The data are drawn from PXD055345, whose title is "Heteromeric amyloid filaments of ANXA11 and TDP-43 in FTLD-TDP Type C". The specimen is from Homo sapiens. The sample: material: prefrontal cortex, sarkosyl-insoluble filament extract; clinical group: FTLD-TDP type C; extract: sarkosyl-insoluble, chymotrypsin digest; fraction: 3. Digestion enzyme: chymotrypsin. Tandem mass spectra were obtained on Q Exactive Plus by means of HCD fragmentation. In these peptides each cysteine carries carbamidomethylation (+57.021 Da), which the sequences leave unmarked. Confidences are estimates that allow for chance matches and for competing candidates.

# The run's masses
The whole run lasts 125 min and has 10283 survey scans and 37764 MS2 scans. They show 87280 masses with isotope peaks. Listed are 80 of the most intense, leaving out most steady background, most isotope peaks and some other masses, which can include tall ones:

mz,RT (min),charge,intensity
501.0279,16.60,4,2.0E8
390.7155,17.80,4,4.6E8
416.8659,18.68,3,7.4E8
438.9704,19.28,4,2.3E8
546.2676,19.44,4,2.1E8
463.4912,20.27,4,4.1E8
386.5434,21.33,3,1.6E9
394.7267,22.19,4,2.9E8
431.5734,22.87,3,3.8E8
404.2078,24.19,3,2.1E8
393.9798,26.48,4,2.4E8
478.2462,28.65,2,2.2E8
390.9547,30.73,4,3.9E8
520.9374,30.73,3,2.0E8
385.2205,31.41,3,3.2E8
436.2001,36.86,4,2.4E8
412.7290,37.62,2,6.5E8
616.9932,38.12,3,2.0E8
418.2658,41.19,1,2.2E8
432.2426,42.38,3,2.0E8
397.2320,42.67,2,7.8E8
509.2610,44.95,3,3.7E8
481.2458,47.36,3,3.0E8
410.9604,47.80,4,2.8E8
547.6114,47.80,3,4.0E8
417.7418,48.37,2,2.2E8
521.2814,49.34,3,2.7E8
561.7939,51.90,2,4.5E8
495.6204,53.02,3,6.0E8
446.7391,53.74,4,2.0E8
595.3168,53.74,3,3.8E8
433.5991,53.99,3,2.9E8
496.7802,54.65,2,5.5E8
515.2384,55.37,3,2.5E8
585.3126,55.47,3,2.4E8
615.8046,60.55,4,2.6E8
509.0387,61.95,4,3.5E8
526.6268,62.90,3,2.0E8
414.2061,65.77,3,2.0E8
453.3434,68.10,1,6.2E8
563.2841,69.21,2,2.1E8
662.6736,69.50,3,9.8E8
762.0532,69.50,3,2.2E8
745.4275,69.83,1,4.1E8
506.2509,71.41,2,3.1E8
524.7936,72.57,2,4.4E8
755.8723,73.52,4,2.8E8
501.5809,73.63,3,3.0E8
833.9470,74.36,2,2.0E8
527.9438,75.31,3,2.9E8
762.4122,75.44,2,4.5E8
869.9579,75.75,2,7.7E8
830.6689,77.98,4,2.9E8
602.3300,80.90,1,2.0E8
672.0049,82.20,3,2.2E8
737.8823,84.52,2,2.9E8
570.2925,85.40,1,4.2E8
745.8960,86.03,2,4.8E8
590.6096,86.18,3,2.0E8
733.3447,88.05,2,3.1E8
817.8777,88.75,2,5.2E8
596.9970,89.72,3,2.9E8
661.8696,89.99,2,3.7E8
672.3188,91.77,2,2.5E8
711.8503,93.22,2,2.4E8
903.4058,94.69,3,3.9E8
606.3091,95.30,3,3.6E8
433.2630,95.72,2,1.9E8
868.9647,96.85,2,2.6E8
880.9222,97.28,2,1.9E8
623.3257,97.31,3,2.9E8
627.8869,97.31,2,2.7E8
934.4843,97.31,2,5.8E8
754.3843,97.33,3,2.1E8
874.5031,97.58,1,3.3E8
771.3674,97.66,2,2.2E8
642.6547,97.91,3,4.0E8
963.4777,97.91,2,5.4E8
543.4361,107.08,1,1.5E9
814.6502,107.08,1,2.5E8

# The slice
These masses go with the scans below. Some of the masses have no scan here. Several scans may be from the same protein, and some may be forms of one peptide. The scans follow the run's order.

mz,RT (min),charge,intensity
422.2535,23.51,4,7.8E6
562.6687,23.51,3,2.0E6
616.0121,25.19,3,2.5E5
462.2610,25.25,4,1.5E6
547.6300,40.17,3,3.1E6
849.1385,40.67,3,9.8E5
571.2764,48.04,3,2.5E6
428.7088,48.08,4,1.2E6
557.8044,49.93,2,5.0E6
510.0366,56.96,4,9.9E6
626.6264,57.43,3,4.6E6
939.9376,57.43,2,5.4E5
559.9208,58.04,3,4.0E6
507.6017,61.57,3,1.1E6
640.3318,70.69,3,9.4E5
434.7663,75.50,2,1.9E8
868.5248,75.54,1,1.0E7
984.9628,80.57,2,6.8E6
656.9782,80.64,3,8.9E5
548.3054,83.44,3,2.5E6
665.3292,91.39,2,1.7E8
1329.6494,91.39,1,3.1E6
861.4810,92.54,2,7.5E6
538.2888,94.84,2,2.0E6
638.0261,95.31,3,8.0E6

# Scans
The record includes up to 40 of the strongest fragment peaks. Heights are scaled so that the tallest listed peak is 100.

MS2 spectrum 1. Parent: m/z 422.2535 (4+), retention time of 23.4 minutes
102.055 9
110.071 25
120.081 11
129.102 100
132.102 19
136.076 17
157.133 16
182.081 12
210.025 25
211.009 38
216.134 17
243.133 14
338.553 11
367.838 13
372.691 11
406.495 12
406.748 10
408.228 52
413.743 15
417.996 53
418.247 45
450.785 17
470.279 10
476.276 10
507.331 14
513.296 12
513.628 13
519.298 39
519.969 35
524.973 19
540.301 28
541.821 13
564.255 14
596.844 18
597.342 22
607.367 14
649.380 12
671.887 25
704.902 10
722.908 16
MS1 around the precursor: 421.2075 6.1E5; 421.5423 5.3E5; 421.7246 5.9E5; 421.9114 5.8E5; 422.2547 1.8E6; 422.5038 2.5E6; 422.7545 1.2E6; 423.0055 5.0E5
Assignment: KSKEAEIKRINKEL (very strong, 99%)
Peaks accounted for: 132.102 y(1), 450.785 y(7)^2+, 507.331 y(8)^2+, 338.553 y(8)^3+, 607.367 y(10)^2+, 671.887 y(11)^2+, 519.969 y(13)^3+, 216.134 b(2), 649.380 b(11)^2+, 243.133 y(2)-H2O, 417.996 precursor-NH3^4+, 102.055 imm(E), 418.247 precursor-NH3^4+ 13C

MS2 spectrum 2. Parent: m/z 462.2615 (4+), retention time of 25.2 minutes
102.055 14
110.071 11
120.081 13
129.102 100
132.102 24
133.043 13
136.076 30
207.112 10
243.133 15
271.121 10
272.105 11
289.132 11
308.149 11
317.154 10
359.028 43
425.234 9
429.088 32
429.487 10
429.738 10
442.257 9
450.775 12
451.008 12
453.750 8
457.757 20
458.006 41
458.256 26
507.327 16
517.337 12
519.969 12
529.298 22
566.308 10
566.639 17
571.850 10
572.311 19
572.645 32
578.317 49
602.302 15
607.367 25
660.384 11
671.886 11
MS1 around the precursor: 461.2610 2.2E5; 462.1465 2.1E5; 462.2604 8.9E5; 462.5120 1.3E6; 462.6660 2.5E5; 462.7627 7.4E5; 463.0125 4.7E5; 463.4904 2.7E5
Against scan 1, this peptide measures about 160.03 Da heavier. Recurring here: that scan's y(1), y(8)^2+, y(10)^2+, y(11)^2+ and y(13)^3+.
Assignment: CKSKEAEIKRINKEL (very strong, 98%)
Peaks accounted for: 132.102 y(1), 507.327 y(8)^2+, 571.850 y(9)^2+, 607.367 y(10)^2+, 671.886 y(11)^2+, 519.969 y(13)^3+, 289.132 b(2), 317.154 b(5)^2+, 529.298 b(13)^3+, 572.311 b(14)^3+, 243.133 y(2)-H2O, 271.121 b(2)-H2O, 272.105 b(2)-NH3, 308.149 b(5)-H2O^2+, 133.043 a(1), 457.757 precursor-H2O^4+, 458.006 precursor-NH3^4+, 102.055 imm(E), 458.256 precursor-NH3^4+ 13C, 572.645 b(14)^3+ 13C

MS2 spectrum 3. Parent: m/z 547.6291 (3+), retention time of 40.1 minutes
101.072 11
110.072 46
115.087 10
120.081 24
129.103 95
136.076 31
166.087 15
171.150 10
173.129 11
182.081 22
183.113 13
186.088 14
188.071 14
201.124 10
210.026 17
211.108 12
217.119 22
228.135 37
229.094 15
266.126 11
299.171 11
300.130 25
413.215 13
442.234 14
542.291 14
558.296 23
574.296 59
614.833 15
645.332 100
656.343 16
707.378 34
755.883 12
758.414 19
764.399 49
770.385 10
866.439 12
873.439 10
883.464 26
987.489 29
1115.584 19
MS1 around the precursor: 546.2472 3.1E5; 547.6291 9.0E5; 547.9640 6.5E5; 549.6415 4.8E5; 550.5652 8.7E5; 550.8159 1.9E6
Assignment: INNAIKNDLASRNPT (very strong, 99%)
Peaks accounted for: 217.119 y(2), 574.296 y(5), 645.332 y(6), 758.414 y(7), 873.439 y(8), 987.489 y(9), 1115.584 y(10), 558.296 y(10)^2+, 614.833 y(11)^2+, 707.378 y(13)^2+, 764.399 y(14)^2+, 228.135 b(2), 413.215 b(4), 883.464 b(8), 442.234 b(8)^2+, 755.883 y(14)-NH3^2+, 211.108 b(2)-NH3, 866.439 b(8)-NH3, 186.088 int NA, 229.094 int NN, 299.171 int NAI, 300.130 int NNA

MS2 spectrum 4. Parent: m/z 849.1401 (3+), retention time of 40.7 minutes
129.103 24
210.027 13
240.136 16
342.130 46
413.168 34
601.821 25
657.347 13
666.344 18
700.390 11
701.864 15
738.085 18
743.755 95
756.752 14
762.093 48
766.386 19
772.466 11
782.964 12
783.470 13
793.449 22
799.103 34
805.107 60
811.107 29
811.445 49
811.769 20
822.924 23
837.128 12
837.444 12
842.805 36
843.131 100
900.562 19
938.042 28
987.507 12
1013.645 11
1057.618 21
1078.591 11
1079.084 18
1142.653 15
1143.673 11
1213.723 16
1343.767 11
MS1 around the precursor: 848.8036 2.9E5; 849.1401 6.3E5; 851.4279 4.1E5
Assignment: ISDIRNCKSKEAEIKRINKEL as its M+1 isotope (strong, 90%)
Peaks accounted for: 772.466 y(6), 900.562 y(7), 1013.645 y(8), 1213.723 y(10), 743.755 y(18)^3+, 811.107 y(20)^3+, 987.507 b(8), 601.821 b(10)^2+, 666.344 b(11)^2+, 701.864 b(12)^2+, 766.386 b(13)^2+, 822.924 b(14)^2+, 1078.591 b(18)^2+, 1142.653 b(19)^2+, 657.347 b(11)-H2O^2+, 842.805 precursor-H2O^3+, 843.131 precursor-NH3^3+, 811.445 y(20)^3+ 13C, 1079.084 b(18)^2+ 13C

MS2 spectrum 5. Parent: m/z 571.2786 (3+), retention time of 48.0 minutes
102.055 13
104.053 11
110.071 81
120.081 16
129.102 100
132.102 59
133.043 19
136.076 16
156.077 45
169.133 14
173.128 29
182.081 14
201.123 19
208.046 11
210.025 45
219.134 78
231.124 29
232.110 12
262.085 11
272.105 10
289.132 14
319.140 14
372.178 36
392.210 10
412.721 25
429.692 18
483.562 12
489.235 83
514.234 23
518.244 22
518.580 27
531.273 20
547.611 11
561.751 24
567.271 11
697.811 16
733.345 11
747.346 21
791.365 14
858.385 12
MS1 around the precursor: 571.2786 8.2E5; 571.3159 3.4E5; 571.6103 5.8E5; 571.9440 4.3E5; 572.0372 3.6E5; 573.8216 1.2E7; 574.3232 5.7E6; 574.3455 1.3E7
Assignment: CKKNPDDFKTCVSL (very strong, 99%)
Peaks accounted for: 132.102 y(1), 219.134 y(2), 289.132 b(2), 531.273 b(4), 372.178 b(6)^2+, 429.692 b(7)^2+, 567.271 b(9)^2+, 697.811 b(11)^2+, 747.346 b(12)^2+, 201.123 y(2)-H2O, 272.105 b(2)-NH3, 133.043 a(1), 120.081 imm(F)

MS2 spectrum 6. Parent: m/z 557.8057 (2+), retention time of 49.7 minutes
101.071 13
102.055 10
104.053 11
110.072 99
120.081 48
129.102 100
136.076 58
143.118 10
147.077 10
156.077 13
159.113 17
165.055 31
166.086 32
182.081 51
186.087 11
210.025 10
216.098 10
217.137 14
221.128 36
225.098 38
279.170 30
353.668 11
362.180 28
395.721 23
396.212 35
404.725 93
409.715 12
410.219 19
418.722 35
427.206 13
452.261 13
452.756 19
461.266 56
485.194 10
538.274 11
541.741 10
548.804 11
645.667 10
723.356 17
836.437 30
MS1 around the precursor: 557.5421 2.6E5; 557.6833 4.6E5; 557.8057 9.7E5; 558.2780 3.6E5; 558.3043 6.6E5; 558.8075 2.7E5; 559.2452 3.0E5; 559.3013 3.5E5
Assignment: HSNAKNAILF (very strong, 99%)
Peaks accounted for: 166.086 y(1), 279.170 y(2), 225.098 b(2), 538.274 b(5), 723.356 b(7), 362.180 b(7)^2+, 836.437 b(8), 418.722 b(8)^2+, 353.668 b(7)-NH3^2+, 409.715 b(8)-H2O^2+, 548.804 precursor-H2O^2+, 110.072 imm(H), 120.081 imm(F)

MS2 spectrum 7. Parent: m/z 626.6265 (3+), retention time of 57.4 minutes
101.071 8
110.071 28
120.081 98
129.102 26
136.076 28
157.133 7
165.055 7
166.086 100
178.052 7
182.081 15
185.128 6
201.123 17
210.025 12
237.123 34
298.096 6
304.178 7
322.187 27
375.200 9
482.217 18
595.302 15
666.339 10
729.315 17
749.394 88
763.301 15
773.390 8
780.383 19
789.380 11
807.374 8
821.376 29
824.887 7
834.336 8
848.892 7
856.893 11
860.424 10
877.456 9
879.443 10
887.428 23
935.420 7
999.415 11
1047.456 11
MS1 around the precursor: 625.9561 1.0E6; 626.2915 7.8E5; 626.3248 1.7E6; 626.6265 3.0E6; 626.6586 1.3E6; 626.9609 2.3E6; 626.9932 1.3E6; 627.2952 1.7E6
Assignment: ALHCIANVGSREM(+15.99)GEAF (very strong, 99%)
Peaks accounted for: 166.086 y(1), 237.123 y(2), 999.415 y(9), 185.128 b(2), 322.187 b(3), 482.217 b(4), 595.302 b(5), 666.339 b(6), 780.383 b(7), 879.443 b(8), 821.376 b(15)^2+, 856.893 b(16)^2+, 935.420 y(9)-CH4SO, 304.178 b(3)-H2O, 157.133 a(2), 298.096 int HC, 110.071 imm(H), 120.081 imm(F)
Likely also present: LAKMEEANIQPNRVTY, 3+, precursor 626.32. Ions: 182.081 y(1), 749.394 y(6), 773.390 b(7), 877.456 y(7), 887.428 b(8)

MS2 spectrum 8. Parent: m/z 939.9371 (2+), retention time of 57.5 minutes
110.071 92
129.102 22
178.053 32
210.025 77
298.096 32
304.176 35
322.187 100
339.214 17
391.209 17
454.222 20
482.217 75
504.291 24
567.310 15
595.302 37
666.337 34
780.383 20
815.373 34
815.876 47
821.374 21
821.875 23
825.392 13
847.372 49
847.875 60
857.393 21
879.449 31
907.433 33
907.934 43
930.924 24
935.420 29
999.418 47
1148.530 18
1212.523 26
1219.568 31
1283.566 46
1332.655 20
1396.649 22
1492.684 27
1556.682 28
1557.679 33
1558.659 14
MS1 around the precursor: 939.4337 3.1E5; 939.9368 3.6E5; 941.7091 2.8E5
Assignment: ALHCIANVGSREM(+15.99)GEAF as its M+1 isotope (very strong, 99%)
Peaks accounted for: 999.418 y(9), 1212.523 y(11), 1283.566 y(12), 1396.649 y(13), 1556.682 y(14), 847.372 y(15)^2+, 322.187 b(3), 482.217 b(4), 595.302 b(5), 666.337 b(6), 780.383 b(7), 879.449 b(8), 821.374 b(15)^2+, 935.420 y(9)-CH4SO, 1148.530 y(11)-CH4SO, 1219.568 y(12)-CH4SO, 1332.655 y(13)-CH4SO, 1492.684 y(14)-CH4SO, 815.373 y(15)-CH4SO^2+, 304.176 b(3)-H2O, 454.222 a(4), 567.310 a(5), 907.433 precursor-CH4SO^2+, 930.924 precursor-NH3^2+, 298.096 int HC, 110.071 imm(H), 815.876 y(15)-CH4SO^2+ 13C, 821.875 b(15)^2+ 13C, 847.875 y(15)^2+ 13C, 907.934 precursor-CH4SO^2+ 13C, 1557.679 y(14) 13C

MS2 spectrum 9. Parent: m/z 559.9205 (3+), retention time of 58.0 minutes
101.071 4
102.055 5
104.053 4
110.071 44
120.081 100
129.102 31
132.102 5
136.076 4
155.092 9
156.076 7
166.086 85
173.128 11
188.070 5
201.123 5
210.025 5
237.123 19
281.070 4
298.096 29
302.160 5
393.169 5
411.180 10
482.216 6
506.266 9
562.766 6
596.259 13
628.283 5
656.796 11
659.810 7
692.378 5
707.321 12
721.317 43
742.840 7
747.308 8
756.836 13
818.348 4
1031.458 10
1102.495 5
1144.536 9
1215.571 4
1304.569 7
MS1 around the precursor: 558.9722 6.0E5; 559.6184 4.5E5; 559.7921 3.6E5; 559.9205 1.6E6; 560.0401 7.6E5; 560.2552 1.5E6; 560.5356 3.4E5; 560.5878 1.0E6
Compared with scan 7, this peptide measures about 200.12 Da lighter. Shared peaks include that scan's y(1) and y(2). Shifted by that mass, divided by the ion's charge: that scan's b(15)^2+ to 721.317 (b(13)^2+ here), b(16)^2+ to 756.836 (b(14)^2+ here).
Assignment: HCIANVGSREMGEAF (very strong, 99%)
Peaks accounted for: 166.086 y(1), 237.123 y(2), 298.096 b(2), 411.180 b(3), 482.216 b(4), 596.259 b(5), 562.766 b(10)^2+, 628.283 b(11)^2+, 656.796 b(12)^2+, 721.317 b(13)^2+, 756.836 b(14)^2+, 393.169 b(3)-H2O, 102.055 imm(E), 104.053 imm(M), 110.071 imm(H), 120.081 imm(F)

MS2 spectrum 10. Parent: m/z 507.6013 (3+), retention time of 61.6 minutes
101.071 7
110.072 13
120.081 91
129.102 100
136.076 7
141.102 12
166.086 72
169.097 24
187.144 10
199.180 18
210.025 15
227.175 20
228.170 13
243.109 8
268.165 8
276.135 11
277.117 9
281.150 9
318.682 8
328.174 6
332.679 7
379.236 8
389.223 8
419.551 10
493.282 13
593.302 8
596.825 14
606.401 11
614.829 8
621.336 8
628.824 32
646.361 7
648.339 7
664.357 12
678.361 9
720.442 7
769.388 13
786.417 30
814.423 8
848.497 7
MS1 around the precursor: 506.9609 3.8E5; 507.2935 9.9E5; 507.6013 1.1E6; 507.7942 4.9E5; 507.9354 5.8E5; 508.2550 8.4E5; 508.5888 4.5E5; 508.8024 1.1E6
Assignment: PAVSKGDGM(+15.99)RGLAVF (strong, 90%)
Peaks accounted for: 166.086 y(1), 169.097 b(2), 268.165 b(3), 328.174 b(7)^2+, 593.302 b(12)^2+, 628.824 b(13)^2+, 678.361 b(14)^2+, 141.102 a(2), 120.081 imm(F)

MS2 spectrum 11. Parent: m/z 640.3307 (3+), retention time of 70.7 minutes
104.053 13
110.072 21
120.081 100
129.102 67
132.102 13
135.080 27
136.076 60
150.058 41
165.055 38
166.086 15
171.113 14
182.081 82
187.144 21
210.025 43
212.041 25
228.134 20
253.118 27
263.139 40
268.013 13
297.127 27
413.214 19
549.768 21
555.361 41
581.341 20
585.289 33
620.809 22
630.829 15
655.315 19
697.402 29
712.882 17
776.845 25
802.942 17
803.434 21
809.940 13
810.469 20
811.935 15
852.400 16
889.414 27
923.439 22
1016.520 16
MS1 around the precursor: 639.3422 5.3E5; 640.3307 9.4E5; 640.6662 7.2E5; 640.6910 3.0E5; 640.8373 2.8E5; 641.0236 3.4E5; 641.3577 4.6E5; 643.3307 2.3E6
Against scan 3, this peptide measures about 278.10 Da heavier. Shared peaks include that scan's b(2) and b(4). Shifted by that mass: that scan's y(5) to 852.400 (y(7) here), y(6) to 923.439 (y(8) here).
Assignment: INNAIKNDLASRNPTFM (strong, 90%)
Peaks accounted for: 150.058 y(1), 297.127 y(2), 852.400 y(7), 923.439 y(8), 228.134 b(2), 413.214 b(4), 712.882 b(13)^2+, 811.935 b(15)^2+, 104.053 imm(M), 120.081 imm(F)

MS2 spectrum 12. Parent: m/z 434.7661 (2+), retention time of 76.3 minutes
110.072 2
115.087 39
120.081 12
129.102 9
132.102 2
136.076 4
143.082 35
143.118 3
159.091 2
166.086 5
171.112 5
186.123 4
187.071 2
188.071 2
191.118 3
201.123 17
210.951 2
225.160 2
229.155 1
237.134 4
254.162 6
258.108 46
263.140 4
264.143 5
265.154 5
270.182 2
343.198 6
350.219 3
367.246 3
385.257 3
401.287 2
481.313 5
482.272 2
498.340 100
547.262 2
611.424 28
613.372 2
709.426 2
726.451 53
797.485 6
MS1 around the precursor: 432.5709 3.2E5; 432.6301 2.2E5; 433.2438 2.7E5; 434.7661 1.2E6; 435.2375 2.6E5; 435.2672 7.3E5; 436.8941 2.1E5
Assignment: AADIPRIL (very strong, 99%)
Peaks accounted for: 132.102 y(1), 401.287 y(3), 498.340 y(4), 611.424 y(5), 726.451 y(6), 797.485 y(7), 143.082 b(2), 258.108 b(3), 481.313 y(4)-NH3, 709.426 y(6)-NH3, 115.087 a(2), 187.071 int AD, 254.162 int PR, 367.246 int IPR, 482.272 int DIPR

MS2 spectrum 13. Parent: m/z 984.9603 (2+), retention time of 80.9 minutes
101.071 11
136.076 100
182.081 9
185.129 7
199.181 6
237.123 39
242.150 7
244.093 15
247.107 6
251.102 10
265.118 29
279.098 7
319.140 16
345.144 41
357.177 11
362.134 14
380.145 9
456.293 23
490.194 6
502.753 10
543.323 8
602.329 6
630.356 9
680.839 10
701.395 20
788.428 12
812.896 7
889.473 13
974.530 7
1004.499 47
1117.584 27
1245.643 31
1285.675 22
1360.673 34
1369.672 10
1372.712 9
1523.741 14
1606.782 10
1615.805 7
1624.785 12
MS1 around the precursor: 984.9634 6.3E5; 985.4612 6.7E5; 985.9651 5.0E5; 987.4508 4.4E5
Assignment: SRIVSSASTDLQDYTYY (very strong, 99%)
Peaks accounted for: 182.081 y(1), 345.144 y(2), 456.293 b(4), 543.323 b(5), 630.356 b(6), 701.395 b(7), 788.428 b(8), 889.473 b(9), 1004.499 b(10), 502.753 b(10)^2+, 1117.584 b(11), 1245.643 b(12), 1360.673 b(13), 680.839 b(13)^2+, 1523.741 b(14), 1624.785 b(15), 812.896 b(15)^2+, 1606.782 b(15)-H2O, 237.123 int YT-CO, 242.150 int LQ, 244.093 int QD, 247.107 int YT-H2O, 251.102 int DY-CO, 265.118 int YT, 279.098 int DY, 357.177 int DLQ, 362.134 int DYT-H2O, 380.145 int DYT, 101.071 imm(Q), 136.076 imm(Y)

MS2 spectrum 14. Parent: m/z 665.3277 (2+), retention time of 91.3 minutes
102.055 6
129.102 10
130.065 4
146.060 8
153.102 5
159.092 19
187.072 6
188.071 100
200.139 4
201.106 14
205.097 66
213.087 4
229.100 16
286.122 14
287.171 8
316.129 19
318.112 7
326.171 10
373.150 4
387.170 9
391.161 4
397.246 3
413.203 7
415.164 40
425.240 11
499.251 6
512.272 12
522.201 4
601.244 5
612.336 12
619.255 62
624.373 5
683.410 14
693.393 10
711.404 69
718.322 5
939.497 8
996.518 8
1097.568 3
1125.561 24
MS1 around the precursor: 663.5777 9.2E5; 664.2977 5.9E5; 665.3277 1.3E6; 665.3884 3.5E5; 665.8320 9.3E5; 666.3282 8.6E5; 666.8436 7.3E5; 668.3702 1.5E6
Assignment: KASPDLVPMGEW (very strong, 99%)
Peaks accounted for: 205.097 y(1), 391.161 y(3), 522.201 y(4), 619.255 y(5), 718.322 y(6), 200.139 b(2), 287.171 b(3), 499.251 b(5), 612.336 b(6), 711.404 b(7), 939.497 b(9), 996.518 b(10), 1125.561 b(11), 316.129 y(2)-H2O, 373.150 y(3)-H2O, 601.244 y(5)-H2O, 693.393 b(7)-H2O, 683.410 a(7), 1097.568 a(11), 187.072 int GE, 201.106 int PM-CO, 213.087 int PD, 229.100 int PM, 286.122 int PMG, 318.112 int MGE, 326.171 int PDL, 413.203 int SPDL, 415.164 int PMGE, 425.240 int PDLV, 102.055 imm(E), 159.092 imm(W)

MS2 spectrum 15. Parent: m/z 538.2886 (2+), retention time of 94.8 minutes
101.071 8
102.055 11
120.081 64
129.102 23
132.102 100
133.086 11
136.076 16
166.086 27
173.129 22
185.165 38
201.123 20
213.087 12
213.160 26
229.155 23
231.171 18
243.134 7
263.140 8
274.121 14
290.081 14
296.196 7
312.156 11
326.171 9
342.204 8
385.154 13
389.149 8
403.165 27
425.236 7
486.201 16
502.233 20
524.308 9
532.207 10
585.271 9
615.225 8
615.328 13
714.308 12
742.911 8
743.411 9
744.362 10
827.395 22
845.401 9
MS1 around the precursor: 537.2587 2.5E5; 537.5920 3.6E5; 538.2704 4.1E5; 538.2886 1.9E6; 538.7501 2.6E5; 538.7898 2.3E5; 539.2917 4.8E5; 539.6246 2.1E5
Assignment: LVECLETVL (very strong, 99%)
Peaks accounted for: 132.102 y(1), 231.171 y(2), 213.160 b(2), 342.204 b(3), 502.233 b(4), 744.362 b(6), 845.401 b(7), 827.395 b(7)-H2O, 185.165 a(2), 385.154 int ECL-H2O, 389.149 int VEC, 403.165 int ECL, 532.207 int ECLE, 102.055 imm(E)

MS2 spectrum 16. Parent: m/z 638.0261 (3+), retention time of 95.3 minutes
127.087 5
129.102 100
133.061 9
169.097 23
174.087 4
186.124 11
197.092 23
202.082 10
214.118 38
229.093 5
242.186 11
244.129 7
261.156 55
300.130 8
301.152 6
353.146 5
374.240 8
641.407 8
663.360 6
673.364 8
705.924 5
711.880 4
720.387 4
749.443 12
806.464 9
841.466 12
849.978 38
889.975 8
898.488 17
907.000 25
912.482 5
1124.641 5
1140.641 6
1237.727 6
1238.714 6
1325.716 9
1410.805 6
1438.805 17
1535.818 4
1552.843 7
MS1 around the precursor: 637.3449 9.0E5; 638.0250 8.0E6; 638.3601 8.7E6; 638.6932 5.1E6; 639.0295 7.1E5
Assignment: VNSNSELIRLINNAIKN (very strong, 99%)
Peaks accounted for: 133.061 y(1), 261.156 y(2), 374.240 y(3), 673.364 y(6), 641.407 y(11)^2+, 705.924 y(12)^2+, 749.443 y(13)^2+, 806.464 y(14)^2+, 849.978 y(15)^2+, 907.000 y(16)^2+, 214.118 b(2), 301.152 b(3), 244.129 y(2)-NH3, 841.466 y(15)-NH3^2+, 898.488 y(16)-NH3^2+, 197.092 b(2)-NH3, 186.124 a(2), 174.087 int NS-CO, 202.082 int NS, 229.093 int NN, 242.186 int IK, 300.130 int NNA

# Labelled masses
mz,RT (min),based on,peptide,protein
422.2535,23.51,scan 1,KSKEAEIKRINKEL,AP2A1 (or a close relative)
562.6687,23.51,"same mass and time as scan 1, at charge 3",KSKEAEIKRINKEL,AP2A1 (or a close relative)
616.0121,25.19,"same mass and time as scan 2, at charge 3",CKSKEAEIKRINKEL,AP2A1 (or a close relative)
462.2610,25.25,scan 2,CKSKEAEIKRINKEL,AP2A1 (or a close relative)
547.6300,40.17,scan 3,INNAIKNDLASRNPT,AP2A1 (or a close relative)
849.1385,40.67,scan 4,ISDIRNCKSKEAEIKRINKEL as its M+1 isotope,AP2A1 (or a close relative)
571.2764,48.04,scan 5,CKKNPDDFKTCVSL,AP2A1
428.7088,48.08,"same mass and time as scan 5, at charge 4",CKKNPDDFKTCVSL,AP2A1
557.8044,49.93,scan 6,HSNAKNAILF,AP2A1
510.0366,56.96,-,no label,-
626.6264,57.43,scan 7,ALHCIANVGSREM(+15.99)GEAF,AP2A1
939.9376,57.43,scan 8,ALHCIANVGSREM(+15.99)GEAF as its M+1 isotope,AP2A1
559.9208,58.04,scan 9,HCIANVGSREMGEAF,AP2A1
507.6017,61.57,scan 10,PAVSKGDGM(+15.99)RGLAVF,AP2A1 (or a close relative)
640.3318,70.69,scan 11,INNAIKNDLASRNPTFM,AP2A1 (or a close relative)
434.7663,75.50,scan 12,AADIPRIL,AP2A1
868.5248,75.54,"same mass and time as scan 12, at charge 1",AADIPRIL,AP2A1
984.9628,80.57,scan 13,SRIVSSASTDLQDYTYY,AP2A1
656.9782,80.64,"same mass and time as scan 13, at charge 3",SRIVSSASTDLQDYTYY,AP2A1
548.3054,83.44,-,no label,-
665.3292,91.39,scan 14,KASPDLVPMGEW,AP2A1
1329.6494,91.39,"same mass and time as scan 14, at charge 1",KASPDLVPMGEW,AP2A1
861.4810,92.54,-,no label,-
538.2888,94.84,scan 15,LVECLETVL,AP2A1
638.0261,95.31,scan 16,VNSNSELIRLINNAIKN,AP2A1 (or a close relative)

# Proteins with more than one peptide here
- Scans 1, 2, 3, 4, 5, 6, 7, 8, 9, 10, 11, 12, 13, 14, 15 and 16: 15 peptides of AP-2 complex subunit alpha-1 (AP2A1, O95782). These scans cover residues 2-37, 102-128, 131-155, 177-188, 215-228, 234-250, 280-288 and 302-311 of its 977 residues. 7 of the peptides could also come from a close relative.